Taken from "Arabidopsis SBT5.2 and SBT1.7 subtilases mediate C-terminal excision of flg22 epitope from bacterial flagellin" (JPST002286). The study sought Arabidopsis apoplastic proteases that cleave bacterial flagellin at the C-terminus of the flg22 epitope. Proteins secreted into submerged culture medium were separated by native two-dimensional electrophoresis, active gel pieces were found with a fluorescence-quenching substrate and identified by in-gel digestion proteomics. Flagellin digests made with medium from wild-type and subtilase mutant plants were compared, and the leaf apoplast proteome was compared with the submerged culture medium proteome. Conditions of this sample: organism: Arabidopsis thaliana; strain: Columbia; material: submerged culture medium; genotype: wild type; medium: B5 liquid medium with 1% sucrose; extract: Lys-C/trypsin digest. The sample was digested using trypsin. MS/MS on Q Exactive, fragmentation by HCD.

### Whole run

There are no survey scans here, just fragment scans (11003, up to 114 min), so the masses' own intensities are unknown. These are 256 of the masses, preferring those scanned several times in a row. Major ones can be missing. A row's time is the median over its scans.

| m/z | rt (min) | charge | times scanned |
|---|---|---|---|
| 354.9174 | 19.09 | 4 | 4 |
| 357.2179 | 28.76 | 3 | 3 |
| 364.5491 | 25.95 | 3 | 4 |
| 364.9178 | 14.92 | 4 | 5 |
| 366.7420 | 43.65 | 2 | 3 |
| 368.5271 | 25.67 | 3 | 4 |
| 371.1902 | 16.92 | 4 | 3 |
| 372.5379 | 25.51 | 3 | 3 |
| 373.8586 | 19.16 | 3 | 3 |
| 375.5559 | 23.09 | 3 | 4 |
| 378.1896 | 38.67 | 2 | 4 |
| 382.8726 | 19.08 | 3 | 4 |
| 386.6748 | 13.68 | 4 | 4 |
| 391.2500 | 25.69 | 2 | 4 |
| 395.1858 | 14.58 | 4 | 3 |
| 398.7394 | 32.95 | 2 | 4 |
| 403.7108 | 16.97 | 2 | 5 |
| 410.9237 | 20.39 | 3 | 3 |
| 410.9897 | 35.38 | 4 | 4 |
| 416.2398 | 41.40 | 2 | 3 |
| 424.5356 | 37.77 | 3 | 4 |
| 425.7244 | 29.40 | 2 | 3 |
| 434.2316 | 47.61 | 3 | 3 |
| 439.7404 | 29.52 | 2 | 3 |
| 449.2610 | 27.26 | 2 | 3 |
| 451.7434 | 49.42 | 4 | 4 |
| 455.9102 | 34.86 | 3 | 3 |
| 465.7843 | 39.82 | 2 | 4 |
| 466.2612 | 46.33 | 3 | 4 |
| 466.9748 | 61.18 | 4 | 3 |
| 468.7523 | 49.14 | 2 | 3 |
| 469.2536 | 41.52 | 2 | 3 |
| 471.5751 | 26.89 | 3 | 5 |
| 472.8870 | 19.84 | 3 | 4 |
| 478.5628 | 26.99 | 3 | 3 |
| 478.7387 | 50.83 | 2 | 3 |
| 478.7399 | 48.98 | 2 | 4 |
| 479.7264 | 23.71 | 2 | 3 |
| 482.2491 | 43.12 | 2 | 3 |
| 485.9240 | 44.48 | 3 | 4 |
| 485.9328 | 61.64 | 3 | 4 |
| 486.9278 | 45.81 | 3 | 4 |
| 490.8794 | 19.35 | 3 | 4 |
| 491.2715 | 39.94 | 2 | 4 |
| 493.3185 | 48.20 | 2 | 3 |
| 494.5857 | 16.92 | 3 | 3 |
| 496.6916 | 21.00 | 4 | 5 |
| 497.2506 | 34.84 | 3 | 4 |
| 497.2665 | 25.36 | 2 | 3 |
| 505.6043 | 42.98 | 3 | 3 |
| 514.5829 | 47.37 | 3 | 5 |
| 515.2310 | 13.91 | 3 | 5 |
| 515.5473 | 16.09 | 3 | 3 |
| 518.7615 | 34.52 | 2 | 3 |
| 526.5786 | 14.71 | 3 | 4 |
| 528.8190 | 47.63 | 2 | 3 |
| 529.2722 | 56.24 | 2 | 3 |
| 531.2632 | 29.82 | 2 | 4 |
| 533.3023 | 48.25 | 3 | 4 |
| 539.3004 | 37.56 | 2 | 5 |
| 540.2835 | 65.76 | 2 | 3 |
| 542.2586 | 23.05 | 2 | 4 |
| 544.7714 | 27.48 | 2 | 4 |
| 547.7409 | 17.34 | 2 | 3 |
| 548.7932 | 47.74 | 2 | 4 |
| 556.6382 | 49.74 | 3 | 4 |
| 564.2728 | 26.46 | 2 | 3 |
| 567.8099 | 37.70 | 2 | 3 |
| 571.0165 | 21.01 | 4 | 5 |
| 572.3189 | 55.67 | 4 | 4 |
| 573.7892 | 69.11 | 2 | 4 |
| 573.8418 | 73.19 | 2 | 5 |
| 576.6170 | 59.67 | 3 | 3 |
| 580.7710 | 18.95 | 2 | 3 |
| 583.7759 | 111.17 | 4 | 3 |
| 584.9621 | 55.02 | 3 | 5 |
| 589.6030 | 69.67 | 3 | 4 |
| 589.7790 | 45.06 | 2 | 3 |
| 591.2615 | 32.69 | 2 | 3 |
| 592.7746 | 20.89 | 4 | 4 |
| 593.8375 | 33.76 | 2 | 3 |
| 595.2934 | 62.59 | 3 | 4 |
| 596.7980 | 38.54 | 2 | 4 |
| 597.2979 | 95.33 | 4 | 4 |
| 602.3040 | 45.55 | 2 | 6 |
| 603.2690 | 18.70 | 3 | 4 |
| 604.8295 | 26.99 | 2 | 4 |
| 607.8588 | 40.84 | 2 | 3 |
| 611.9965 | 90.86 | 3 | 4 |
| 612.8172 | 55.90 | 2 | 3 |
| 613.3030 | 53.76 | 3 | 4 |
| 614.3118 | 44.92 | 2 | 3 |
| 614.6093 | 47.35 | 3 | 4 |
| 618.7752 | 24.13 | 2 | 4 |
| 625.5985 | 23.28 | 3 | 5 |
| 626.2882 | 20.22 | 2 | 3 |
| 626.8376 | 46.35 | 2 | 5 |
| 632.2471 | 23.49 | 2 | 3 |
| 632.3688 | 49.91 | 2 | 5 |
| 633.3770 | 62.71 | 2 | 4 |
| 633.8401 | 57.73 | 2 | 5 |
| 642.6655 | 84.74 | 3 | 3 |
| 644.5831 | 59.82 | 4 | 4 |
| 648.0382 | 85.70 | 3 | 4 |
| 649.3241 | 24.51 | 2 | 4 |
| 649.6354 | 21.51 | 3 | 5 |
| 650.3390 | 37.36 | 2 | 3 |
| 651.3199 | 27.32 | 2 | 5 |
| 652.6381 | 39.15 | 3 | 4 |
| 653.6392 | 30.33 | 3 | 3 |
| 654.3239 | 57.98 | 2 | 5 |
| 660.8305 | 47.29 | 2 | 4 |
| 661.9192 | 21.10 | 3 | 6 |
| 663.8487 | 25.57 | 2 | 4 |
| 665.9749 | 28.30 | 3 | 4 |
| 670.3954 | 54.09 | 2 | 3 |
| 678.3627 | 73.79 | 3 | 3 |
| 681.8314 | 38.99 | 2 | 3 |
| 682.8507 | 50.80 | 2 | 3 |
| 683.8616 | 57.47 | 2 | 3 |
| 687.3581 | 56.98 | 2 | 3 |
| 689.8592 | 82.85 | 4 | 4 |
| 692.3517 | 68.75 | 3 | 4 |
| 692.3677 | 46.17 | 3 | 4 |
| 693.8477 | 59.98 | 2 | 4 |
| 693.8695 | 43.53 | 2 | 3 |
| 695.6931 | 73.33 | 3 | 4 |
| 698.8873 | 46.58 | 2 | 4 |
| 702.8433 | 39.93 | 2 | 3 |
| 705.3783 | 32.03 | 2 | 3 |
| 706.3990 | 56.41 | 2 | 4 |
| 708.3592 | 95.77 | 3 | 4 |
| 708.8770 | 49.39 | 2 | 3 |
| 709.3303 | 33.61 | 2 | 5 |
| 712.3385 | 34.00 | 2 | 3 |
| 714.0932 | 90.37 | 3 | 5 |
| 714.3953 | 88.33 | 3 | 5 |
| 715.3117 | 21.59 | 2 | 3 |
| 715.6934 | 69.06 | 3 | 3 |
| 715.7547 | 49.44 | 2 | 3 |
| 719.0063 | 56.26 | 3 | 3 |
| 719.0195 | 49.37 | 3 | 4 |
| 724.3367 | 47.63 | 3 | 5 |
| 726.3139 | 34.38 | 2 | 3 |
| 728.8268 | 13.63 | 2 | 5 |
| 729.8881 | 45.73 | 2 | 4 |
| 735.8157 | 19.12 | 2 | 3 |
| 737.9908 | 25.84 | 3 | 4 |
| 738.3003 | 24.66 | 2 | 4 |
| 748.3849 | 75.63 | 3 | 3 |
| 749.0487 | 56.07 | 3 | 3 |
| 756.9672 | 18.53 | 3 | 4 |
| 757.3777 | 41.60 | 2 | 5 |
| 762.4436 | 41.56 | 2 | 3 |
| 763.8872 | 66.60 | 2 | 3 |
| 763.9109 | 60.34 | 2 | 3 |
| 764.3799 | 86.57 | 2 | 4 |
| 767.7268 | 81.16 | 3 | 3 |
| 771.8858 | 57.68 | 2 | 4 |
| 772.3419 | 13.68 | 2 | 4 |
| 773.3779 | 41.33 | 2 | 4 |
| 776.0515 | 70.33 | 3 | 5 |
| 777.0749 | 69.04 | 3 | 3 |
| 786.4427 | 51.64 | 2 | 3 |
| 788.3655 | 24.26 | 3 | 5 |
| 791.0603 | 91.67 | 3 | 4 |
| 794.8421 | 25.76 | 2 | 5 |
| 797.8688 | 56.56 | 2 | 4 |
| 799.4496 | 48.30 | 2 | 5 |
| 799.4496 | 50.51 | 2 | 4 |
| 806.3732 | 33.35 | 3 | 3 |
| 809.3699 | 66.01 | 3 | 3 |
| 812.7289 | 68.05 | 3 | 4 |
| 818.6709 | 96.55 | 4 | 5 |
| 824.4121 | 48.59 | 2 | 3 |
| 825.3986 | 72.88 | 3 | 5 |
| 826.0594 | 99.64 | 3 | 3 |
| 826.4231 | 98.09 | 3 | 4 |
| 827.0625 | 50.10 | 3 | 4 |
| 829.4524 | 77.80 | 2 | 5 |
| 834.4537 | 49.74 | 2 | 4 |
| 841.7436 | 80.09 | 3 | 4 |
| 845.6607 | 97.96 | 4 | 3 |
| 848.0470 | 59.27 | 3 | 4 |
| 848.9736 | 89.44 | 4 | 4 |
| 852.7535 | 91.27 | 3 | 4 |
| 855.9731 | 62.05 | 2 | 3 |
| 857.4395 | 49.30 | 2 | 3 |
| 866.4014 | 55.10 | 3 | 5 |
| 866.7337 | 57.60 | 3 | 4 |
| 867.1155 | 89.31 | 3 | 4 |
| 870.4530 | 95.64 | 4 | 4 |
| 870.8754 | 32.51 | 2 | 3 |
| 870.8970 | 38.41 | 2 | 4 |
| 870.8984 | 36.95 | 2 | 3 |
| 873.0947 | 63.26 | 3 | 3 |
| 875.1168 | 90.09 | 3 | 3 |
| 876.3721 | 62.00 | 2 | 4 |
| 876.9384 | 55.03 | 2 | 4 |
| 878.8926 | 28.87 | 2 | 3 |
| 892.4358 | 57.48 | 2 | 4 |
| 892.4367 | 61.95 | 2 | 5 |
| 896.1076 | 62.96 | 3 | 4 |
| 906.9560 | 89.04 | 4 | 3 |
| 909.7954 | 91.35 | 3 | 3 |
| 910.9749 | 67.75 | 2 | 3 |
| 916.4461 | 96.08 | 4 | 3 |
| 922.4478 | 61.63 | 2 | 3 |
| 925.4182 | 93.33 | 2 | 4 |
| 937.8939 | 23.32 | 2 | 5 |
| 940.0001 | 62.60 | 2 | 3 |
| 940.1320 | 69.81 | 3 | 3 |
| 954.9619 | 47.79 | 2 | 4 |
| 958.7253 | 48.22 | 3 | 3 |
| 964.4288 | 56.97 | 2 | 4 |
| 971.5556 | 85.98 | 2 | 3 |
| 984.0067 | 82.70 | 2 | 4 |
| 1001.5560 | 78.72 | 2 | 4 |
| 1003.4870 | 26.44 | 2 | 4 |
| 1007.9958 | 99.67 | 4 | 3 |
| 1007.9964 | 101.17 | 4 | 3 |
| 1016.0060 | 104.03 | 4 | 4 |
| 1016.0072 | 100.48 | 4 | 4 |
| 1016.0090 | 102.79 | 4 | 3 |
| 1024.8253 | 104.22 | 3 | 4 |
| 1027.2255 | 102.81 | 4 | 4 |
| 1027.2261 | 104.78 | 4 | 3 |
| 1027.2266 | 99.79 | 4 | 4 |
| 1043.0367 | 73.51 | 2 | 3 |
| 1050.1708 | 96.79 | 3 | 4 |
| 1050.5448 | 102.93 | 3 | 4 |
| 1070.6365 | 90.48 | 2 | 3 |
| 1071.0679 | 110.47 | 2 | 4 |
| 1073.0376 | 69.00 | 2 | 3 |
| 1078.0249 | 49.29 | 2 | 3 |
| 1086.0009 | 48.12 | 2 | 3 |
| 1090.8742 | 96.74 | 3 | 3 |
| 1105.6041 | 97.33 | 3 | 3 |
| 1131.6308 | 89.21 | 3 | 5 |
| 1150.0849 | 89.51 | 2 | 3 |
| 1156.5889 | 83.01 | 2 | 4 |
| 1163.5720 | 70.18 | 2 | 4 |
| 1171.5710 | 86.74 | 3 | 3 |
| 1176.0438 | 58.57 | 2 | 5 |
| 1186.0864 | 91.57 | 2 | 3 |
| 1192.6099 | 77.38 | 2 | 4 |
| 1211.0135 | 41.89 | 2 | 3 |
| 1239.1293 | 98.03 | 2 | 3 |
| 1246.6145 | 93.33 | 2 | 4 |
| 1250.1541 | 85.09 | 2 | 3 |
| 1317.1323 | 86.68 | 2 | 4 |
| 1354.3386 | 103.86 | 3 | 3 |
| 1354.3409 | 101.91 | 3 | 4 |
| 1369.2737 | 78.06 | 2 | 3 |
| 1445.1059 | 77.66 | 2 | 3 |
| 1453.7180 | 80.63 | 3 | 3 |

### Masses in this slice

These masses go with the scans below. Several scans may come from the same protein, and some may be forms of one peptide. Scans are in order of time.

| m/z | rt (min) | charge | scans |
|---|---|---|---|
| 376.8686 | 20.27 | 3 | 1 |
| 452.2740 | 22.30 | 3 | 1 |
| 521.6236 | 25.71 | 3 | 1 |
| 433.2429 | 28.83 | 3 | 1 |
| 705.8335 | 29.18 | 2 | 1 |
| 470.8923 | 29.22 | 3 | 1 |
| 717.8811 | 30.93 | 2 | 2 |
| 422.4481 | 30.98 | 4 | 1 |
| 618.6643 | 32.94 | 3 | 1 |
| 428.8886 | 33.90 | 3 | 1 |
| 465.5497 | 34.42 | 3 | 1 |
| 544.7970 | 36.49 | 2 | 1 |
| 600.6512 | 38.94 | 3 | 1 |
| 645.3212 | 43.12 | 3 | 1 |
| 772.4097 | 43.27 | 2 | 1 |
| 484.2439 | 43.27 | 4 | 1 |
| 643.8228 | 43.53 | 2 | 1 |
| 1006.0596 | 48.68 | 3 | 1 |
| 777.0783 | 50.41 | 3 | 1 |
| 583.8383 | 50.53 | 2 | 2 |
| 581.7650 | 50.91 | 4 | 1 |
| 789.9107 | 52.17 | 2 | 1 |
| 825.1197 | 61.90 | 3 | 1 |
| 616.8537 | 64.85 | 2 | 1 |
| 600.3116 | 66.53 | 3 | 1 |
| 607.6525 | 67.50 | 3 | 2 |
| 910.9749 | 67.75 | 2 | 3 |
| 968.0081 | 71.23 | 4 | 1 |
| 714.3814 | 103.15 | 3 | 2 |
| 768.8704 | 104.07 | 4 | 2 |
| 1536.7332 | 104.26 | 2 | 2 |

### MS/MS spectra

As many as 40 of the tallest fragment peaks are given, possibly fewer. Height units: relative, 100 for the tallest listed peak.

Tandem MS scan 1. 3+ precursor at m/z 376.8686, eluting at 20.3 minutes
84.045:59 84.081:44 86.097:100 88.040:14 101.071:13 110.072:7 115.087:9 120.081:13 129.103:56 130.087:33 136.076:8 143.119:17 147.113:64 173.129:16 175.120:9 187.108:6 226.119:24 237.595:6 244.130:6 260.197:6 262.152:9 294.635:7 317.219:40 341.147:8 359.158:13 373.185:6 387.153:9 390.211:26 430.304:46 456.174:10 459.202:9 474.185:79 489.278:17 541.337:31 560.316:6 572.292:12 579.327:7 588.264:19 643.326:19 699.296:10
Putative IDs:
#1 DKDDPQLGIK | high
Protein: Non-specific lipid transfer protein GPI-anchored 6 (LTPG6, F4I082, Arabidopsis thaliana)
Annotation: 84.045 is Imm-Q-NH3 | 84.081 is Imm-K-NH3 | 86.097 is Imm-L/I | 88.040 is a1 | 101.071 is Imm-Q | 129.103 is y1-H2O | 130.087 is y1-NH3 | 147.113 is y1 | 226.119 is b2-H2O | 237.595 is b4²⁺ | 244.130 is b2 | 260.197 is y2 | 317.219 is y3 | 341.147 is b3-H2O | 359.158 is b3 | 430.304 is y4 | 456.174 is b4-H2O | 474.185 is b4 | 541.337 is y5-NH3 | 699.296 is b6

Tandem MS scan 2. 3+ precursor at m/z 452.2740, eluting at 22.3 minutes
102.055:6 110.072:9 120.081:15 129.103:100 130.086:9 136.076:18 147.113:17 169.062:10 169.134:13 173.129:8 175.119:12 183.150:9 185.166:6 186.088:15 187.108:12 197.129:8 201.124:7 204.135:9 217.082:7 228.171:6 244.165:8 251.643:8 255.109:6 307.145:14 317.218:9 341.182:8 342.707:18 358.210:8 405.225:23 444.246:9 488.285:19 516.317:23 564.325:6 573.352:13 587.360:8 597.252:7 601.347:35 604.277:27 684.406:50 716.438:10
Putative IDs:
#1 KVTDVKPVALER | high
Protein: Alginate biosynthesis protein AlgF (algF, Q887Q8, Pseudomonas syringae)
Annotation: 102.055 is Imm-E | 175.119 is y1 | 228.171 is b2 | 342.707 is y6²⁺ | 444.246 is b4 | 488.285 is y4 | 564.325 is y10²⁺ | 684.406 is y6

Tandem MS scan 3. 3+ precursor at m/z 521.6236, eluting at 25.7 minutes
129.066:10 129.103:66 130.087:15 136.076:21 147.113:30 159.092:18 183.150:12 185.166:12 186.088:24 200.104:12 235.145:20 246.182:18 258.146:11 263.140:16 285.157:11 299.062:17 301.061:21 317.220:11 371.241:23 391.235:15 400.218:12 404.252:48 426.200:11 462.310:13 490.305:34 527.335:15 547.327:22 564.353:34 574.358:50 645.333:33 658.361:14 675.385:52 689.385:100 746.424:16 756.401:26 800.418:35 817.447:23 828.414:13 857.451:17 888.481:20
Putative IDs:
#1 KVYVGQAQDGISAVK | high
Protein: PYK10-binding protein 1 (PBP1, O04314, Arabidopsis thaliana) (or a close relative)
Annotation: 129.103 is y1-H2O | 130.087 is y1-NH3 | 136.076 is Imm-Y | 147.113 is y1 | 186.088 is internal GQ | 200.104 is internal QA | 235.145 is internal VY-CO | 246.182 is y2 | 258.146 is internal GIS | 263.140 is internal VY | 285.157 is internal VGQ | 317.220 is y3 | 391.235 is b3 | 400.218 is y8-H2O²⁺ | 404.252 is y4 | 462.310 is a4 | 490.305 is b4 | 547.327 is b5 | 574.358 is y6 | 658.361 is b6-NH3 | 675.385 is b6 | 689.385 is y7 | 746.424 is b7 | 800.418 is y8-NH3 | 817.447 is y8 | 857.451 is b8-NH3 | 888.481 is y9

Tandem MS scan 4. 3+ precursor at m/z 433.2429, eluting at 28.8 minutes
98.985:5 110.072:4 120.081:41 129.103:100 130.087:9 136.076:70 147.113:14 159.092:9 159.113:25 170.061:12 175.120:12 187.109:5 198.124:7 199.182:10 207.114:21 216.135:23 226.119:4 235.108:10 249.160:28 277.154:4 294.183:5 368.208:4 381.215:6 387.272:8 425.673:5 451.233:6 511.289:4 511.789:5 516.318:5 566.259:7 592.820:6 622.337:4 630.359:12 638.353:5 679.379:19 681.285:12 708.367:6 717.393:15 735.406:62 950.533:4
Putative IDs:
#1 IYASKPGSLSFK | high
Protein: Alpha-L-fucosidase 2 (FUC95A, Q8L7W8, Arabidopsis thaliana)
Annotation: 120.081 is Imm-F | 129.103 is y1-H2O | 130.087 is y1-NH3 | 136.076 is Imm-Y | 147.113 is y1 | 198.124 is internal SK-H2O | 207.114 is internal YA-CO | 216.135 is internal SK | 235.108 is internal YA | 249.160 is a2 | 277.154 is b2 | 294.183 is y2 | 368.208 is y7²⁺ | 381.215 is y3 | 511.289 is y10²⁺ | 511.789 is y10²⁺ 13C | 592.820 is y11²⁺ | 638.353 is y6 | 717.393 is b7 | 735.406 is y7 | 950.533 is y9

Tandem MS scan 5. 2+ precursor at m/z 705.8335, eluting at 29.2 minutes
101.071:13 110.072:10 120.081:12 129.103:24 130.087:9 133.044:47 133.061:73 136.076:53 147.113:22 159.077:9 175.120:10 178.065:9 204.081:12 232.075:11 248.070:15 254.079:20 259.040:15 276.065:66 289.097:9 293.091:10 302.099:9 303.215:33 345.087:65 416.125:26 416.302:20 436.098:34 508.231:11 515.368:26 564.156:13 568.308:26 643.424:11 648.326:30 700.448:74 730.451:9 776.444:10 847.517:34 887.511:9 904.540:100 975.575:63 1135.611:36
Putative IDs:
#1 DC(cam)C(cam)AGFGQVIRK | high
Protein: Non-specific lipid transfer protein GPI-anchored 6 (LTPG6, F4I082, Arabidopsis thaliana)
Annotation: 101.071 is Imm-Q | 120.081 is Imm-F | 129.103 is y1-H2O | 130.087 is y1-NH3 | 133.044 is Imm-C(cam) | 147.113 is y1 | 204.081 is internal C(cam)A-CO | 232.075 is internal C(cam)A | 248.070 is a2 | 276.065 is b2 | 289.097 is internal C(cam)AG | 303.215 is y2 | 416.302 is y3 | 436.098 is b3 | 515.368 is y4 | 564.156 is b5 | 568.308 is y10²⁺ | 643.424 is y5 | 648.326 is y11²⁺ | 700.448 is y6 | 847.517 is y7 | 887.511 is y8-NH3 | 904.540 is y8 | 975.575 is y9 | 1135.611 is y10

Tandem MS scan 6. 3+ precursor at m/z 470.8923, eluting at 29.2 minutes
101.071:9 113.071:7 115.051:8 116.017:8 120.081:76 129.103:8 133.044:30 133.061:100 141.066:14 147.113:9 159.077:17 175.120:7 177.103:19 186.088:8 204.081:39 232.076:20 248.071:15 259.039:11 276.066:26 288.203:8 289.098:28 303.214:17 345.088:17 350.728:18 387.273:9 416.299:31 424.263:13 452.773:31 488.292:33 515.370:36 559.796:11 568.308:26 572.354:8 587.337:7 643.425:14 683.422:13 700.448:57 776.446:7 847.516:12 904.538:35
The same neutral mass as scan 5, at another charge and at about the same time. Shared peaks include that scan's y2, y3, y4, y5, y6, y7, y8 and y10²⁺.
Putative IDs:
#1 DC(cam)C(cam)AGFGQVIRK | high
Protein: Non-specific lipid transfer protein GPI-anchored 6 (LTPG6, F4I082, Arabidopsis thaliana)
Annotation: 101.071 is Imm-Q | 120.081 is Imm-F | 129.103 is y1-H2O | 133.044 is Imm-C(cam) | 147.113 is y1 | 186.088 is internal GQ | 204.081 is internal C(cam)A-CO | 232.076 is internal C(cam)A | 248.071 is a2 | 276.066 is b2 | 289.098 is internal C(cam)AG | 303.214 is y2 | 350.728 is y6²⁺ | 416.299 is y3 | 424.263 is y7²⁺ | 452.773 is y8²⁺ | 488.292 is y9²⁺ | 515.370 is y4 | 559.796 is y10-NH3²⁺ | 568.308 is y10²⁺ | 643.425 is y5 | 683.422 is y6-NH3 | 700.448 is y6 | 847.516 is y7 | 904.538 is y8

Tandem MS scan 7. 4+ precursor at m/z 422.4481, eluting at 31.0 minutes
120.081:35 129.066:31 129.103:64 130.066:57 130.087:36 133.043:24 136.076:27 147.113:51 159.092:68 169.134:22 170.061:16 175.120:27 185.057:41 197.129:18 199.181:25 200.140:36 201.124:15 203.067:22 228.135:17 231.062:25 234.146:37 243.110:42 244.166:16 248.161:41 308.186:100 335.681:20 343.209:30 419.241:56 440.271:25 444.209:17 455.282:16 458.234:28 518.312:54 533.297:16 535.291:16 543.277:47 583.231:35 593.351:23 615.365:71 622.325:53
Putative IDs:
#1 GANLWDDGSTHDAVTK | fairly high
Protein: PYK10-binding protein 1 (PBP1, O04314, Arabidopsis thaliana)
Annotation: 129.066 is b2 | 129.103 is y1-H2O | 130.087 is y1-NH3 | 147.113 is y1 | 159.092 is Imm-W | 201.124 is y4-NH3²⁺ | 243.110 is b3 | 248.161 is y2 | 335.681 is y6²⁺ | 458.234 is y9²⁺ | 533.297 is y5
Looks chimeric with: KAEDVVSGMISK [z=3] - 200.140 is b2 | 234.146 is y2 | 444.209 is b4 | 535.291 is y5 | 543.277 is b5 | 622.325 is y6

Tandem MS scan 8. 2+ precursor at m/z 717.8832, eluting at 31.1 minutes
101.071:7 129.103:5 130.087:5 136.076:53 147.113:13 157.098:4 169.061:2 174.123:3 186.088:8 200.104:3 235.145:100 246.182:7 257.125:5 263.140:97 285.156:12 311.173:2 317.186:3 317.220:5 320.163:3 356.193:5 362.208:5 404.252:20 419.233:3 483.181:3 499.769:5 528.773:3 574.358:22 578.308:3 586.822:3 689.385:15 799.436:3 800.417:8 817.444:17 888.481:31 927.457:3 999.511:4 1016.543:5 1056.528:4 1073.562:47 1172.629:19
Against scan 3, the neutral mass is about 128.10 Da lighter. The peaks in common include that scan's y1, y2, y3, y4, y6, y7, y8 and y9. Shifted by that mass: scan 3's b3 to 263.140 (b2 here), b4 to 362.208 (b3 here), b5 to 419.233 (b4 here).
Putative IDs:
#1 VYVGQAQDGISAVK | high
Protein: PYK10-binding protein 1 (PBP1, O04314, Arabidopsis thaliana) (or a close relative)
Annotation: 101.071 is Imm-Q | 129.103 is y1-H2O | 130.087 is y1-NH3 | 136.076 is Imm-Y | 147.113 is y1 | 157.098 is internal VG | 186.088 is internal GQ | 200.104 is internal QA | 235.145 is a2 | 246.182 is y2 | 257.125 is internal GQA | 263.140 is b2 | 285.156 is internal VGQ | 317.220 is y3 | 320.163 is internal YVG | 356.193 is internal VGQA | 362.208 is b3 | 404.252 is y4 | 419.233 is b4 | 499.769 is y10-H2O²⁺ | 528.773 is y11-NH3²⁺ | 574.358 is y6 | 578.308 is y12-NH3²⁺ | 586.822 is y12²⁺ | 689.385 is y7 | 799.436 is y8-H2O | 800.417 is y8-NH3 | 817.444 is y8 | 888.481 is y9 | 999.511 is y10-NH3 | 1016.543 is y10 | 1056.528 is y11-NH3 | 1073.562 is y11 | 1172.629 is y12

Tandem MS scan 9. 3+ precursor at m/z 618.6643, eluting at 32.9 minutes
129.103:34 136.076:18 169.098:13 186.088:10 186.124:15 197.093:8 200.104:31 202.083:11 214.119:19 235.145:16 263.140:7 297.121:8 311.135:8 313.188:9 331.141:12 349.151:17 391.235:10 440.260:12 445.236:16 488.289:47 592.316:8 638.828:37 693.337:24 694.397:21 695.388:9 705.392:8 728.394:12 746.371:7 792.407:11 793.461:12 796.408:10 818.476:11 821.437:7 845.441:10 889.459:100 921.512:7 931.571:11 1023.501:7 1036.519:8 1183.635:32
Putative IDs:
#1 VNNASGKPQLVEEPPFK | fairly high
Protein: Alginate biosynthesis protein AlgF (algF, Q887Q8, Pseudomonas syringae)
Annotation: 129.103 is y1-H2O | 186.124 is a2 | 197.093 is b2-NH3 | 214.119 is b2 | 311.135 is b3-NH3 | 391.235 is y3 | 488.289 is y4 | 592.316 is y10²⁺ | 728.394 is y13²⁺ | 746.371 is y6 | 845.441 is y7 | 1183.635 is y10

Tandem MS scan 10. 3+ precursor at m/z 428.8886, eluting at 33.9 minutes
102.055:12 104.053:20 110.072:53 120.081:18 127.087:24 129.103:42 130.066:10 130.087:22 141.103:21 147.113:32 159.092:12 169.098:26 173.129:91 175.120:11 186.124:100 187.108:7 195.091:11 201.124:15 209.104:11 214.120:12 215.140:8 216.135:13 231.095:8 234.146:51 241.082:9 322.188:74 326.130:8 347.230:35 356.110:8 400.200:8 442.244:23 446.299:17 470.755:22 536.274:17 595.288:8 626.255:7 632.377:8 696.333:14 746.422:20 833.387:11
Putative IDs:
#1 NVMGHNWVLSK | high
Protein: Azurin (azu, Q87VL3, Pseudomonas syringae)
Annotation: 104.053 is Imm-M | 110.072 is Imm-H | 129.103 is y1-H2O | 130.087 is y1-NH3 | 147.113 is y1 | 159.092 is Imm-W | 173.129 is internal LS-CO | 186.124 is a2 | 201.124 is internal LS | 214.120 is b2 | 215.140 is y4-NH3²⁺ | 216.135 is y2-H2O | 234.146 is y2 | 326.130 is internal MGH | 347.230 is y3 | 400.200 is internal NWV | 442.244 is y7²⁺ | 446.299 is y4 | 470.755 is y8²⁺ | 536.274 is y9²⁺ | 632.377 is y5 | 746.422 is y6

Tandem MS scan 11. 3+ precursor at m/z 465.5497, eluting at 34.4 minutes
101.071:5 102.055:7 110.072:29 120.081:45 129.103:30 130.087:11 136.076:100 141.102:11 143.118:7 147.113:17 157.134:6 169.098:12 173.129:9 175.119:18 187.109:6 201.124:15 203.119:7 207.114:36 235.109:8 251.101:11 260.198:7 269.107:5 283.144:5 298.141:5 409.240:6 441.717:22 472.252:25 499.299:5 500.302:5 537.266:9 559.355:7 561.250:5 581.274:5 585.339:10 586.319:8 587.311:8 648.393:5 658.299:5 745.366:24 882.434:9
Putative IDs:
#1 AYFMHC(cam)LPAER | high
Protein: Ornithine transcarbamylase, chloroplastic (OTC, O50039, Arabidopsis thaliana)
Annotation: 102.055 is Imm-E | 110.072 is Imm-H | 120.081 is Imm-F | 136.076 is Imm-Y | 141.102 is internal PA-CO | 169.098 is internal PA | 175.119 is y1 | 207.114 is a2 | 235.109 is b2 | 269.107 is internal MH | 298.141 is internal PAE | 441.717 is y7²⁺ | 472.252 is y4 | 585.339 is y5 | 745.366 is y6 | 882.434 is y7

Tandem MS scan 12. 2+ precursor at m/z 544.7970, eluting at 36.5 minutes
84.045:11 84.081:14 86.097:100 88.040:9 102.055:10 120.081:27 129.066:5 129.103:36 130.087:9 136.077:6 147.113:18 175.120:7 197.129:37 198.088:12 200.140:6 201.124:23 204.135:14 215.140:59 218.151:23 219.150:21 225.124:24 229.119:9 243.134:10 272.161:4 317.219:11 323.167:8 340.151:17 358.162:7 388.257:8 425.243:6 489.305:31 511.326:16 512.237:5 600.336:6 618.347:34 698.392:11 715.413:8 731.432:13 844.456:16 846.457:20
Putative IDs:
#1 ELDLETAVAK | high
Protein: Alpha-L-fucosidase 2 (FUC95A, Q8L7W8, Arabidopsis thaliana)
Annotation: 84.045 is Imm-E-H2O | 84.081 is Imm-K-NH3 | 86.097 is Imm-L/I | 88.040 is Imm-D | 102.055 is a1 | 129.103 is y1-H2O | 130.087 is y1-NH3 | 147.113 is y1 | 200.140 is y2-H2O | 201.124 is y2-NH3 | 215.140 is a2 | 218.151 is y2 | 225.124 is b2-H2O | 229.119 is internal LD | 243.134 is b2 | 272.161 is internal TAV | 317.219 is y3 | 340.151 is b3-H2O | 358.162 is b3 | 388.257 is y4 | 489.305 is y5 | 600.336 is y6-H2O | 618.347 is y6 | 731.432 is y7 | 846.457 is y8

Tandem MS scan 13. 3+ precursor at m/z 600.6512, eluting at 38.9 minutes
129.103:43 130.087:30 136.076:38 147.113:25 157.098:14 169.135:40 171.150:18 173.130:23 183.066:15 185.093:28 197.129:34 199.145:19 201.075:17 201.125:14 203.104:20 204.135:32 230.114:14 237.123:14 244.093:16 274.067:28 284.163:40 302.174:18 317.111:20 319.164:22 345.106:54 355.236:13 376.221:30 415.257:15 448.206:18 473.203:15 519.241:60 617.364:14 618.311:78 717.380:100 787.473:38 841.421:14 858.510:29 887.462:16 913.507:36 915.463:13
Putative IDs:
#1 TTVITQGADPVVVAEDGK | high
Protein: Adenosine kinase 1 (ADK1, Q9SF85, Arabidopsis thaliana) (or a close relative)
Annotation: 129.103 is y1-H2O | 130.087 is y1-NH3 | 147.113 is y1 | 169.135 is internal PV-CO | 171.150 is internal VV-CO | 173.130 is internal TV-CO | 185.093 is b2-H2O | 197.129 is internal PV | 199.145 is internal VV | 201.125 is internal TV | 203.104 is b2 | 204.135 is y2 | 230.114 is internal TQ | 244.093 is internal GAD | 284.163 is b3-H2O | 302.174 is b3 | 319.164 is y3 | 415.257 is b4 | 448.206 is y4 | 519.241 is y5 | 618.311 is y6 | 717.380 is y7 | 887.462 is b9 | 913.507 is y9

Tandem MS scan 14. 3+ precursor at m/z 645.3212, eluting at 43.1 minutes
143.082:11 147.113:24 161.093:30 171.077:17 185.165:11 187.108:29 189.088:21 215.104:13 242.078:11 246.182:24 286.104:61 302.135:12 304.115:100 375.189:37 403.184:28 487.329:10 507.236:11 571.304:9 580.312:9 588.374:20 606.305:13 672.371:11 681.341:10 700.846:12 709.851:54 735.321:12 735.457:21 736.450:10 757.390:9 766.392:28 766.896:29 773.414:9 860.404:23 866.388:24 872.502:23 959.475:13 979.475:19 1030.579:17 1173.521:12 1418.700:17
Putative IDs:
#1 TSDVIGSDEGTHFTLQVK | high
Protein: PYK10-binding protein 1 (PBP1, O04314, Arabidopsis thaliana)
Annotation: 147.113 is y1 | 161.093 is a2 | 171.077 is b2-H2O | 187.108 is internal DV-CO | 189.088 is b2 | 215.104 is internal DV | 246.182 is y2 | 286.104 is b3-H2O | 302.135 is internal SDV | 304.115 is b3 | 375.189 is a4 | 403.184 is b4 | 487.329 is y4 | 571.304 is y10-H2O²⁺ | 580.312 is y10²⁺ | 588.374 is y5 | 681.341 is y12²⁺ | 700.846 is y13-H2O²⁺ | 709.851 is y13²⁺ | 757.390 is y14-H2O²⁺ | 766.392 is y14²⁺ | 766.896 is y14²⁺ 13C | 872.502 is y7 | 1030.579 is y9 | 1418.700 is y13

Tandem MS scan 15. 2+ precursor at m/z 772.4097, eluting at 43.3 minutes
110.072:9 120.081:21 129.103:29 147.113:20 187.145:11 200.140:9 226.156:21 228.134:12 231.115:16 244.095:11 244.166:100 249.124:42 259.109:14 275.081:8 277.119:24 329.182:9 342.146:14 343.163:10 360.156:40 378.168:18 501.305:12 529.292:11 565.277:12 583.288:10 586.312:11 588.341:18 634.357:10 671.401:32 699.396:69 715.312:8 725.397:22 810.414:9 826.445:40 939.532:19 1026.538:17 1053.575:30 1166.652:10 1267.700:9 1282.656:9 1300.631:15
Putative IDs:
#1 EFTLNLTHSGSLPK | high
Protein: Azurin (azu, Q87VL3, Pseudomonas syringae)
Annotation: 110.072 is Imm-H | 120.081 is Imm-F | 129.103 is y1-H2O | 147.113 is y1 | 200.140 is internal LN-CO | 226.156 is y2-H2O | 228.134 is internal LN | 244.166 is y2 | 249.124 is a2 | 259.109 is b2-H2O | 277.119 is b2 | 329.182 is internal TLN | 360.156 is b3-H2O | 378.168 is b3 | 501.305 is y5 | 588.341 is y6 | 634.357 is y12²⁺ | 725.397 is y7 | 826.445 is y8 | 939.532 is y9 | 1053.575 is y10 | 1166.652 is y11 | 1267.700 is y12 | 1282.656 is b12-H2O
Looks chimeric with: RFPQGLPTEC(cam)NLN [z=2] - 529.292 is b4 | 586.312 is b5 | 699.396 is b6 | 1026.538 is b9

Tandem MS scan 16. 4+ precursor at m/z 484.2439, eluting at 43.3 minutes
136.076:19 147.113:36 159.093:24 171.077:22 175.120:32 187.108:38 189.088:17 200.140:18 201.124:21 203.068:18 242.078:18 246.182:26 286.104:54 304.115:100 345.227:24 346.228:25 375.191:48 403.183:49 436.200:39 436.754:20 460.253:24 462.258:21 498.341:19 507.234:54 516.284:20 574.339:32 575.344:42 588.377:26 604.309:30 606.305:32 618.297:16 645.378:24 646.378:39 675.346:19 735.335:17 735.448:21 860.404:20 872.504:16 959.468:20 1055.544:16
Same neutral mass as scan 14, in a different charge state and at about the same time. Shared peaks include that scan's b2, b3, b4, y1, y2, y5 and y7.
Putative IDs:
#1 TSDVIGSDEGTHFTLQVK | fairly high
Protein: PYK10-binding protein 1 (PBP1, O04314, Arabidopsis thaliana)
Annotation: 147.113 is y1 | 171.077 is b2-H2O | 189.088 is b2 | 246.182 is y2 | 286.104 is b3-H2O | 304.115 is b3 | 375.191 is a4 | 403.183 is b4 | 436.754 is y7²⁺ | 588.377 is y5 | 735.448 is y6 | 872.504 is y7

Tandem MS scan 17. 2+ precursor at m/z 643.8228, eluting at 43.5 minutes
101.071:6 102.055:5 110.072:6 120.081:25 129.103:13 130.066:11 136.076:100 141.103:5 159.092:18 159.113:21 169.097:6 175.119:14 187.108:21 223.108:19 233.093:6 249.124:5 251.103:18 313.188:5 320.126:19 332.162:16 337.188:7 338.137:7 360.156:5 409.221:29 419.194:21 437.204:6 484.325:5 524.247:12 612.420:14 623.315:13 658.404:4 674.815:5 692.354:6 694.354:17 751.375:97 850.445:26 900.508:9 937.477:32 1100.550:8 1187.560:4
Putative IDs:
#1 VSYSVGAVDFSR | high
Protein: Alpha-L-fucosidase 2 (FUC95A, Q8L7W8, Arabidopsis thaliana)
Annotation: 120.081 is Imm-F | 136.076 is Imm-Y | 159.113 is a2 | 169.097 is b2-H2O | 175.119 is y1 | 187.108 is b2 | 223.108 is internal SY-CO | 233.093 is internal SY-H2O | 251.103 is internal SY | 320.126 is internal SYS-H2O | 332.162 is b3-H2O | 338.137 is internal SYS | 409.221 is y3 | 419.194 is b4-H2O | 437.204 is b4 | 524.247 is y4 | 623.315 is y5 | 694.354 is y6 | 751.375 is y7 | 850.445 is y8 | 937.477 is y9 | 1100.550 is y10

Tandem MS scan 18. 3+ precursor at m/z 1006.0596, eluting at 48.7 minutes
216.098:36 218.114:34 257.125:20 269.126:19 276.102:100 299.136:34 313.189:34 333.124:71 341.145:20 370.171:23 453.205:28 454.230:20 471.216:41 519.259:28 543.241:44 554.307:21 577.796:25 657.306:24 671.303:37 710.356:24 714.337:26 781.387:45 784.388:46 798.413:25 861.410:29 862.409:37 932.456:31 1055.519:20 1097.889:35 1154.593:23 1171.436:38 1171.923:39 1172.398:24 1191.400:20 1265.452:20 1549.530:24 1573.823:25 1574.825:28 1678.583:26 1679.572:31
Putative IDs:
#1 ATNTTWFGAC(cam)EVEDNETHC(cam)HC(cam)YGPC(cam) | fairly high
Protein: Putative defensin-like protein 203 (At2g36255, Q2V424, Arabidopsis thaliana)
Annotation: 269.126 is b3-H2O | 276.102 is y2 | 333.124 is y3 | 370.171 is b4-H2O | 471.216 is b5-H2O | 657.306 is b6-H2O | 1097.889 is y18²⁺ | 1171.436 is y19²⁺ | 1191.400 is y9 | 1549.530 is y12 | 1678.583 is y13 | 1679.572 is y13 13C

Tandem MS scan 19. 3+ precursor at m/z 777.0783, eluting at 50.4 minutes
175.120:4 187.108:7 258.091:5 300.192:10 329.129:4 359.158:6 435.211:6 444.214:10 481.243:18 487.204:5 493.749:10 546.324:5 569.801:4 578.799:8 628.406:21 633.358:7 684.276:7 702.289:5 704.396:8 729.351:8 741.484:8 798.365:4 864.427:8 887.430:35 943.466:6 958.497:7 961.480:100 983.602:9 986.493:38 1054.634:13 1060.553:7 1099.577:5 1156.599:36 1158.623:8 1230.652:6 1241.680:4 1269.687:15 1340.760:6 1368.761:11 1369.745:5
Putative IDs:
#1 NRLETDSAVIGLVPC(cam)ASGGTAIK | high
Protein: Probable carbohydrate esterase At4g34215 (At4g34215, Q8L9J9, Arabidopsis thaliana)
Annotation: 258.091 is internal PC(cam) | 329.129 is internal PC(cam)A | 435.211 is b8-H2O²⁺ | 444.214 is b8²⁺ | 481.243 is y10²⁺ | 493.749 is b9²⁺ | 546.324 is y6 | 569.801 is b11-H2O²⁺ | 578.799 is b11²⁺ | 633.358 is y7 | 704.396 is y8 | 729.351 is b6 | 864.427 is y9 | 887.430 is b8 | 943.466 is y10-H2O | 958.497 is a9 | 961.480 is y10 | 986.493 is b9 | 1060.553 is y11 | 1099.577 is b10 | 1156.599 is b11 | 1230.652 is y13 | 1241.680 is a12 | 1269.687 is b12 | 1340.760 is a13 | 1368.761 is b13

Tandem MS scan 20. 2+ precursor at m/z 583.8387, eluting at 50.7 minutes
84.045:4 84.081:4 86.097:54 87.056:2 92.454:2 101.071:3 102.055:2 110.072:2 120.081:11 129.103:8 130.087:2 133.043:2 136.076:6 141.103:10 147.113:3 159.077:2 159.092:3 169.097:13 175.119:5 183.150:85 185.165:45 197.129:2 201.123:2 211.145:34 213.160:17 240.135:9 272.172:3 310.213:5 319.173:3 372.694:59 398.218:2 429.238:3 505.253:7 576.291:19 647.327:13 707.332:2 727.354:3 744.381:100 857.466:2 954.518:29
Putative IDs:
#1 VIPIPAAWSGR | high
Protein: Thaumatin-like protein 1 (At4g36010, A0A178V2D1, Arabidopsis thaliana)
Annotation: 86.097 is Imm-L/I | 141.103 is internal PA-CO | 159.092 is Imm-W | 169.097 is internal PA | 175.119 is y1 | 183.150 is internal IP-CO | 185.165 is a2 | 211.145 is internal IP | 213.160 is b2 | 240.135 is internal PAA | 310.213 is b3 | 319.173 is y3 | 372.694 is y7²⁺ | 429.238 is y8²⁺ | 505.253 is y4 | 576.291 is y5 | 647.327 is y6 | 727.354 is y7-NH3 | 744.381 is y7 | 857.466 is y8 | 954.518 is y9

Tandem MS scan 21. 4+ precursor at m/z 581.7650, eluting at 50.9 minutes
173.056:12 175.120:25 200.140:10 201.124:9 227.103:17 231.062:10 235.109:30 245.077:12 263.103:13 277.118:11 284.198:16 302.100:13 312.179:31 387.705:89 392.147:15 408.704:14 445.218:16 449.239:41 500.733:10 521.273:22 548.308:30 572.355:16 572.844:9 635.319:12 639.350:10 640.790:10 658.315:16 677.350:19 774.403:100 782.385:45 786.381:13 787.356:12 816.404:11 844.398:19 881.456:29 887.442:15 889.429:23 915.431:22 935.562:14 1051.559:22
Putative IDs:
#1 DGSIREWAEDFEDPEVHHR | high
Protein: Alpha-L-fucosidase 2 (FUC95A, Q8L7W8, Arabidopsis thaliana)
Annotation: 173.056 is b2 | 175.120 is y1 | 201.124 is internal SI | 227.103 is internal PE | 235.109 is internal DF-CO | 245.077 is internal ED | 263.103 is internal DF | 277.118 is internal FE | 312.179 is y2 | 387.705 is y6²⁺ | 392.147 is internal EDF | 445.218 is y7²⁺ | 449.239 is y3 | 500.733 is y8-H2O²⁺ | 548.308 is y4 | 640.790 is y10²⁺ | 658.315 is b6 | 677.350 is y5 | 774.403 is y6 | 816.404 is a7 | 844.398 is b7 | 887.442 is a8 | 889.429 is y7 | 915.431 is b8

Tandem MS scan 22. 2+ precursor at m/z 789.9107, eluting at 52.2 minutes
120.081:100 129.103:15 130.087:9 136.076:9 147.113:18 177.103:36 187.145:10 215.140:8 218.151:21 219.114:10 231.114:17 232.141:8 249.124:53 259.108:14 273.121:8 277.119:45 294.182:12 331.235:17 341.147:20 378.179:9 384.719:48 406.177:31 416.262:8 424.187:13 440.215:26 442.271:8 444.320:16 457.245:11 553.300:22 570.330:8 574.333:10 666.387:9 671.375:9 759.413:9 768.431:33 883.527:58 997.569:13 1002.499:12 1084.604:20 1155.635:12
Putative IDs:
#1 EFFASNPDQVIIAK | high
Protein: Alpha-L-fucosidase 2 (FUC95A, Q8L7W8, Arabidopsis thaliana)
Annotation: 120.081 is Imm-F | 129.103 is y1-H2O | 130.087 is y1-NH3 | 147.113 is y1 | 218.151 is y2 | 219.114 is internal FA | 249.124 is a2 | 259.108 is b2-H2O | 273.121 is internal ASN | 277.119 is b2 | 331.235 is y3 | 341.147 is internal PDQ | 406.177 is b3-H2O | 424.187 is b3 | 440.215 is internal PDQV | 442.271 is y8²⁺ | 444.320 is y4 | 553.300 is internal PDQVI | 666.387 is internal PDQVII | 883.527 is y8 | 997.569 is y9 | 1084.604 is y10 | 1155.635 is y11

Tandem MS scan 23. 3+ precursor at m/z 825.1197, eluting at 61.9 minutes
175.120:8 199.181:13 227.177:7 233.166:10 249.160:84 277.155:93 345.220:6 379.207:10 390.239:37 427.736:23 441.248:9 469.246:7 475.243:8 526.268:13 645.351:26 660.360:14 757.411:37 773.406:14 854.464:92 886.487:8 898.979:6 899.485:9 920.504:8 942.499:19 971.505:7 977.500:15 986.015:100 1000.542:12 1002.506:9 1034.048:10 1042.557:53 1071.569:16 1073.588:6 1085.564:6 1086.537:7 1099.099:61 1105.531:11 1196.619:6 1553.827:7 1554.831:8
Putative IDs:
#1 YLLISSSRPGTQVANLQGIWNR | fairly high
Protein: Alpha-L-fucosidase 2 (FUC95A, Q8L7W8, Arabidopsis thaliana)
Annotation: 175.120 is y1 | 199.181 is internal LL-CO | 227.177 is internal LL | 249.160 is a2 | 277.155 is b2 | 390.239 is b3 | 475.243 is y3 | 645.351 is y5 | 773.406 is y6 | 886.487 is y7 | 898.979 is y16²⁺ | 899.485 is y16²⁺ 13C | 942.499 is y17²⁺ | 977.500 is y18-NH3²⁺ | 986.015 is y18²⁺ | 1000.542 is y8 | 1034.048 is y19-NH3²⁺ | 1042.557 is y19²⁺ | 1071.569 is y9 | 1099.099 is y20²⁺ | 1553.827 is y14 | 1554.831 is y14 13C

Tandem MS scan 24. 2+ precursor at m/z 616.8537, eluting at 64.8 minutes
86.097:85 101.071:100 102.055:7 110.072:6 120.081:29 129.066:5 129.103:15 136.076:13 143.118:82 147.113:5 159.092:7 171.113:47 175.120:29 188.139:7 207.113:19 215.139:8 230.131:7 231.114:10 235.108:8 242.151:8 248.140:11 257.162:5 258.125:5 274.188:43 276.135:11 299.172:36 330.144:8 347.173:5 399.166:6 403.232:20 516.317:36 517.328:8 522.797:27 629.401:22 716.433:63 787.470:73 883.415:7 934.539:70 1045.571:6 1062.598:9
Putative IDs:
#1 GLQFASILEVR | high
Protein: Alpha-L-fucosidase 2 (FUC95A, Q8L7W8, Arabidopsis thaliana)
Annotation: 86.097 is Imm-L/I | 101.071 is Imm-Q | 102.055 is Imm-E | 120.081 is Imm-F | 143.118 is a2 | 171.113 is b2 | 175.120 is y1 | 242.151 is internal LQ | 248.140 is internal QF-CO | 257.162 is y2-NH3 | 274.188 is y2 | 276.135 is internal QF | 299.172 is b3 | 347.173 is internal QFA | 403.232 is y3 | 516.317 is y4 | 522.797 is y9-H2O²⁺ | 629.401 is y5 | 716.433 is y6 | 787.470 is y7 | 934.539 is y8 | 1045.571 is y9-NH3 | 1062.598 is y9

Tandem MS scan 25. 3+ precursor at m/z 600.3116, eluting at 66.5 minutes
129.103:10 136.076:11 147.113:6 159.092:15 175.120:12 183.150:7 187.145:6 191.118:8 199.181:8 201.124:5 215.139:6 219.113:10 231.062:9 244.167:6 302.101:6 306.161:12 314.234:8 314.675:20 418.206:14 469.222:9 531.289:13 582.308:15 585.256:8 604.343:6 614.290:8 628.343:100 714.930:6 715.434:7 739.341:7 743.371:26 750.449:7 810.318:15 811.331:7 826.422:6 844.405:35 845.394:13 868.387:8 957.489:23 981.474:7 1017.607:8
Putative IDs:
#1 MVTHIFDLVDPLNER | high
Protein: Alpha-L-fucosidase 2 (FUC95A, Q8L7W8, Arabidopsis thaliana)
Annotation: 175.120 is y1 | 201.124 is internal VT | 306.161 is y5-NH3²⁺ | 314.675 is y5²⁺ | 418.206 is y3 | 469.222 is b4 | 531.289 is y4 | 582.308 is b5 | 628.343 is y5 | 743.371 is y6 | 844.405 is b7 | 957.489 is b8

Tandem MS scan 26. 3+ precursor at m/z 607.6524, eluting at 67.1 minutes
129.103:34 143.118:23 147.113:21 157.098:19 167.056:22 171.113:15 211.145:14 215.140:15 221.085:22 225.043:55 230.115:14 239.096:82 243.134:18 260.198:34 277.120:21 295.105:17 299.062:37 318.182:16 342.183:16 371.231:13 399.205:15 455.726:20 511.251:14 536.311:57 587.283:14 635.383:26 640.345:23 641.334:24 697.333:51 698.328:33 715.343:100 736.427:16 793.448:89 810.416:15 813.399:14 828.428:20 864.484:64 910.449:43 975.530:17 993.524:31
Putative IDs:
#1 QTSPPFGLEAGTVFELK | high
Protein: PYK10-binding protein 1 (PBP1, O04314, Arabidopsis thaliana)
Annotation: 129.103 is y1-H2O | 143.118 is internal GL-CO | 147.113 is y1 | 171.113 is internal GL | 215.140 is internal LE-CO | 230.115 is b2 | 243.134 is internal LE | 260.198 is y2 | 277.120 is internal FE | 318.182 is internal FGL | 342.183 is internal PPF | 371.231 is y3-H2O | 399.205 is internal PPFG | 511.251 is b5 | 536.311 is y4 | 635.383 is y5 | 641.334 is internal PPFGLE | 697.333 is b7-H2O | 715.343 is b7 | 736.427 is y6 | 793.448 is y7 | 810.416 is b8-H2O | 828.428 is b8 | 864.484 is y8 | 993.524 is y9

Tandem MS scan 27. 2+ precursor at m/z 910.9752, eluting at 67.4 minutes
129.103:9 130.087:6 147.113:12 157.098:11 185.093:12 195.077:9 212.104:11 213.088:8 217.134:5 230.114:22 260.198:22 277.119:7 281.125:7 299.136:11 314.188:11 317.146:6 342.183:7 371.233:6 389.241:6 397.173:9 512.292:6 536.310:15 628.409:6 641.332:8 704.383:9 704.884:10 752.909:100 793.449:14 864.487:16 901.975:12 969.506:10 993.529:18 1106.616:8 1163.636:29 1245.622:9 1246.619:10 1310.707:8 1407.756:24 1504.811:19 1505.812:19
The same neutral mass as scan 26, in a different charge state and at about the same time. Recurring here: scan 26's b2, y1, y2, y4, y7, y8 and y9.
Putative IDs:
#1 QTSPPFGLEAGTVFELK | high
Protein: PYK10-binding protein 1 (PBP1, O04314, Arabidopsis thaliana)
Annotation: 129.103 is y1-H2O | 130.087 is y1-NH3 | 147.113 is y1 | 157.098 is internal SP-CO | 185.093 is internal SP | 212.104 is b2-H2O | 213.088 is b2-NH3 | 230.114 is b2 | 260.198 is y2 | 277.119 is internal FE | 299.136 is b3-H2O | 317.146 is b3 | 342.183 is internal PPF | 371.233 is y3-H2O | 389.241 is y3 | 397.173 is b4-NH3 | 512.292 is internal PPFGL | 536.310 is y4 | 641.332 is internal PPFGLE | 704.383 is y13²⁺ | 704.884 is y13²⁺ 13C | 752.909 is y14²⁺ | 793.449 is y7 | 864.487 is y8 | 901.975 is prec-H2O²⁺ | 993.529 is y9 | 1106.616 is y10 | 1163.636 is y11 | 1310.707 is y12 | 1407.756 is y13 | 1504.811 is y14 | 1505.812 is y14 13C

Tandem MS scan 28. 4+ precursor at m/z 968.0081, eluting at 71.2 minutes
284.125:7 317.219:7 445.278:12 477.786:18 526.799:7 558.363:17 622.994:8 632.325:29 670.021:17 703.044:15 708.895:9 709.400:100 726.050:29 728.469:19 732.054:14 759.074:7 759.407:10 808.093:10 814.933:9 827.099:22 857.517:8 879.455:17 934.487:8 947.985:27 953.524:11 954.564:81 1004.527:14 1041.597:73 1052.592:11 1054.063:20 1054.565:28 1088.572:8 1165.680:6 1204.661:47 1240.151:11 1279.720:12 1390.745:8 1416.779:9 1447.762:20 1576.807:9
Putative IDs:
#1 GRVLPADPFVINHPDEHLVSVEGWYSPEGIIQGIK | high
Protein: PYK10-binding protein 1 (PBP1, O04314, Arabidopsis thaliana)
Annotation: 284.125 is internal PAD | 317.219 is y3 | 445.278 is y4 | 477.786 is y9²⁺ | 526.799 is b10²⁺ | 558.363 is y5 | 632.325 is b17³⁺ | 670.021 is b18³⁺ | 703.044 is b19³⁺ | 708.895 is b13²⁺ | 709.400 is b7 | 728.469 is y7 | 732.054 is b20³⁺ | 808.093 is b22³⁺ | 814.933 is b15²⁺ | 827.099 is b23³⁺ | 857.517 is y8 | 879.455 is b16²⁺ | 947.985 is b17²⁺ | 953.524 is b9 | 954.564 is y9 | 1004.527 is b18²⁺ | 1041.597 is y10 | 1052.592 is b10 | 1054.063 is b19²⁺ | 1054.565 is b19²⁺ 13C | 1088.572 is b20-H2O²⁺ | 1165.680 is b11 | 1204.661 is y11 | 1240.151 is b23²⁺ | 1279.720 is b12 | 1390.745 is y12 | 1416.779 is b13 | 1447.762 is y13 | 1576.807 is y14

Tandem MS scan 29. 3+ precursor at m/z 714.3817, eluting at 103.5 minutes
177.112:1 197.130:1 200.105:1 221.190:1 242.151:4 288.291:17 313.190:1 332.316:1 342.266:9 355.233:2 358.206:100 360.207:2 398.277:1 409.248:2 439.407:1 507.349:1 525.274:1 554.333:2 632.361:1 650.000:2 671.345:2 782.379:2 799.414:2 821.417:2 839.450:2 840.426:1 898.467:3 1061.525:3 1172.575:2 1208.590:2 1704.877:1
Putative IDs:
#1 IQLAAGIDGIQYVQFDYVK | fairly high
Protein: PYK10-binding protein 1 (PBP1, O04314, Arabidopsis thaliana)
Annotation: 242.151 is b2 | 355.233 is b3 | 409.248 is y3 | 554.333 is b6 | 671.345 is y5 | 782.379 is y6-NH3 | 799.414 is y6 | 839.450 is b9 | 898.467 is y7 | 1061.525 is y8 | 1172.575 is y9-NH3

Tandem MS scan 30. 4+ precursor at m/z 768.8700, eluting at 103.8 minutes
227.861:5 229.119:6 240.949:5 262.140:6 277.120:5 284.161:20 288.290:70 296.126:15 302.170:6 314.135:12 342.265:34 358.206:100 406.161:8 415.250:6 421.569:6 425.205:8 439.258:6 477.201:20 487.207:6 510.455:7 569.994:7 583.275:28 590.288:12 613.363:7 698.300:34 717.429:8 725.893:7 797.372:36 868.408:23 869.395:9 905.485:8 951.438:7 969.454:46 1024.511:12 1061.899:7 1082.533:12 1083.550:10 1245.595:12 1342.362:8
Putative IDs:
#1 STLLGFEEFVLDYPSEYITAVDGTYDK | fairly high
Protein: PYK10-binding protein 1 (PBP1, O04314, Arabidopsis thaliana)
Annotation: 262.140 is y2 | 284.161 is b3-H2O | 296.126 is internal PSE-H2O | 302.170 is b3 | 314.135 is internal PSE | 406.161 is internal FEE | 415.250 is b4 | 425.205 is y3 | 477.201 is internal YPSE | 583.275 is y5 | 698.300 is y6 | 797.372 is y7 | 868.408 is y8 | 951.438 is y9-H2O | 969.454 is y9 | 1024.511 is b9 | 1082.533 is y10 | 1245.595 is y11

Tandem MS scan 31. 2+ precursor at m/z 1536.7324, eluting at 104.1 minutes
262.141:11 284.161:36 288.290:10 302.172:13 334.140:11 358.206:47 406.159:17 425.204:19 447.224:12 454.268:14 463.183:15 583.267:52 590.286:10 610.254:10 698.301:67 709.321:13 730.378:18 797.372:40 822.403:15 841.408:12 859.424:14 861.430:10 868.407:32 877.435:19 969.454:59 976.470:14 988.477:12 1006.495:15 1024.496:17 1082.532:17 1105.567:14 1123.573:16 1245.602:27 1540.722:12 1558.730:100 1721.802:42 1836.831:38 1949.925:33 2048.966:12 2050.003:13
The same neutral mass as scan 30, in a different charge state and at about the same time. Shared peaks include that scan's y3, y5, y6, y7, y8, y9, y10 and y11.
Putative IDs:
#1 STLLGFEEFVLDYPSEYITAVDGTYDK | high
Protein: PYK10-binding protein 1 (PBP1, O04314, Arabidopsis thaliana)
Annotation: 262.141 is y2 | 284.161 is b3-H2O | 302.172 is b3 | 334.140 is internal GFE | 406.159 is internal FEE | 425.204 is y3 | 447.224 is internal LGFE | 454.268 is b5-H2O | 463.183 is internal GFEE | 583.267 is y5 | 590.286 is internal PSEYI | 698.301 is y6 | 730.378 is b7-H2O | 797.372 is y7 | 859.424 is b8-H2O | 868.407 is y8 | 877.435 is b8 | 969.454 is y9 | 1006.495 is b9-H2O | 1024.496 is b9 | 1082.532 is y10 | 1105.567 is b10-H2O | 1123.573 is b10 | 1245.602 is y11 | 1540.722 is y14-H2O | 1558.730 is y14 | 1721.802 is y15 | 1836.831 is y16 | 1949.925 is y17 | 2048.966 is y18

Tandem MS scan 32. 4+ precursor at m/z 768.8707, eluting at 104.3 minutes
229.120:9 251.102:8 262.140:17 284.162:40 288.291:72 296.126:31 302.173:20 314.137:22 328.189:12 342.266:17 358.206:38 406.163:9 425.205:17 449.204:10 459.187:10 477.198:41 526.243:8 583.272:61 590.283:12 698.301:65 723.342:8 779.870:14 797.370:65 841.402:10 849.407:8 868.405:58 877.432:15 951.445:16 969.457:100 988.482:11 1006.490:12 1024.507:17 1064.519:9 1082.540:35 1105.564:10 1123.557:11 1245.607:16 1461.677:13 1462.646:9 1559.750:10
The same precursor as scan 30 and at about the same time. Shared peaks include that scan's y3, y5, y6, y7, y8, y9, y10 and y11.
Putative IDs:
#1 STLLGFEEFVLDYPSEYITAVDGTYDK | high
Protein: PYK10-binding protein 1 (PBP1, O04314, Arabidopsis thaliana)
Annotation: 229.120 is internal LD | 262.140 is y2 | 284.162 is b3-H2O | 296.126 is internal PSE-H2O | 302.173 is b3 | 314.137 is internal PSE | 328.189 is internal VLD | 406.163 is internal FEE | 425.205 is y3 | 477.198 is internal YPSE | 583.272 is y5 | 590.283 is internal PSEYI | 698.301 is y6 | 779.870 is y14²⁺ | 797.370 is y7 | 868.405 is y8 | 877.432 is b8 | 951.445 is y9-H2O | 969.457 is y9 | 1006.490 is b9-H2O | 1024.507 is b9 | 1064.519 is y10-H2O | 1082.540 is y10 | 1105.564 is b10-H2O | 1123.557 is b10 | 1245.607 is y11 | 1461.677 is y13

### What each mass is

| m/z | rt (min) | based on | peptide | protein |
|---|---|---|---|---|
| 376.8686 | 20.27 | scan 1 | DKDDPQLGIK | LTPG6 |
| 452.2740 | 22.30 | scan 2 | KVTDVKPVALER | algF |
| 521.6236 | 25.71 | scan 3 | KVYVGQAQDGISAVK | PBP1 (or a close relative) |
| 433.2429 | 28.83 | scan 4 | IYASKPGSLSFK | FUC95A |
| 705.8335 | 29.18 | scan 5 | DC(cam)C(cam)AGFGQVIRK | LTPG6 |
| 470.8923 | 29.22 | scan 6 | DC(cam)C(cam)AGFGQVIRK | LTPG6 |
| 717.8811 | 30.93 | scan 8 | VYVGQAQDGISAVK | PBP1 (or a close relative) |
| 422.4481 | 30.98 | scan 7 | GANLWDDGSTHDAVTK | PBP1 |
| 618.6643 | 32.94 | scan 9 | VNNASGKPQLVEEPPFK | algF |
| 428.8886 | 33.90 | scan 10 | NVMGHNWVLSK | azu |
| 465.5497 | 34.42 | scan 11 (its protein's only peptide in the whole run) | AYFMHC(cam)LPAER | OTC (rests on one peptide) |
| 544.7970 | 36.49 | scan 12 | ELDLETAVAK | FUC95A |
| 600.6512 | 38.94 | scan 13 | TTVITQGADPVVVAEDGK | ADK1 (or a close relative) |
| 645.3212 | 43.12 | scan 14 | TSDVIGSDEGTHFTLQVK | PBP1 |
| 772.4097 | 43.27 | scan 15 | EFTLNLTHSGSLPK | azu |
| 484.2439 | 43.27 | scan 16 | TSDVIGSDEGTHFTLQVK | PBP1 |
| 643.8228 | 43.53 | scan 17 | VSYSVGAVDFSR | FUC95A |
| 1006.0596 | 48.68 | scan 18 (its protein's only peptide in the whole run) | ATNTTWFGAC(cam)EVEDNETHC(cam)HC(cam)YGPC(cam) | At2g36255 (rests on one peptide) |
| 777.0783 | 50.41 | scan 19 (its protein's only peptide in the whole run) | NRLETDSAVIGLVPC(cam)ASGGTAIK | At4g34215 (rests on one peptide) |
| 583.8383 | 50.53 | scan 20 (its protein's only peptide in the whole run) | VIPIPAAWSGR | Thaumatin-like protein 1 (A0A178V2D1) (rests on one peptide) |
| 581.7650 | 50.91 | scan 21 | DGSIREWAEDFEDPEVHHR | FUC95A |
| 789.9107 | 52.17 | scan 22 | EFFASNPDQVIIAK | FUC95A |
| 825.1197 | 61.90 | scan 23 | YLLISSSRPGTQVANLQGIWNR | FUC95A |
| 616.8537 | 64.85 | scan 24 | GLQFASILEVR | FUC95A |
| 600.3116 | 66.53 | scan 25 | MVTHIFDLVDPLNER | FUC95A |
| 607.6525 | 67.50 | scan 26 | QTSPPFGLEAGTVFELK | PBP1 |
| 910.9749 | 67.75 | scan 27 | QTSPPFGLEAGTVFELK | PBP1 |
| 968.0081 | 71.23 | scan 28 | GRVLPADPFVINHPDEHLVSVEGWYSPEGIIQGIK | PBP1 |
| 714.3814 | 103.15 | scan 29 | IQLAAGIDGIQYVQFDYVK | PBP1 |
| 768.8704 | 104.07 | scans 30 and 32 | STLLGFEEFVLDYPSEYITAVDGTYDK | PBP1 |
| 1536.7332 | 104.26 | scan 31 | STLLGFEEFVLDYPSEYITAVDGTYDK | PBP1 |

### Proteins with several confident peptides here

- Scans 1, 5 and 6: 2 peptides of Non-specific lipid transfer protein GPI-anchored 6 (LTPG6, F4I082, Arabidopsis thaliana). These scans cover residues 57-68 and 79-88 of its 184 residues.
- Scans 2 and 9: 2 peptides of Alginate biosynthesis protein AlgF (algF, Q887Q8, Pseudomonas syringae). These scans cover residues 111-127 and 184-195 of its 222 residues.
- Scans 3, 7, 8, 14, 16, 26, 27, 28, 29, 30, 31 and 32: 8 peptides of PYK10-binding protein 1 (PBP1, O04314, Arabidopsis thaliana). These scans cover residues 12-46, 60-94, 101-118, 176-190, 208-234 and 253-269 of its 298 residues. 2 of the peptides could also come from a close relative.
- Scans 4, 12, 17, 21, 22, 23, 24 and 25: 8 peptides of Alpha-L-fucosidase 2 (FUC95A, Q8L7W8, Arabidopsis thaliana). These scans cover residues 166-213, 264-274, 399-420, 627-645 and 706-720 of its 843 residues.
- Scans 10 and 15: 2 peptides of Azurin (azu, Q87VL3, Pseudomonas syringae). These scans cover residues 36-60 of its 136 residues.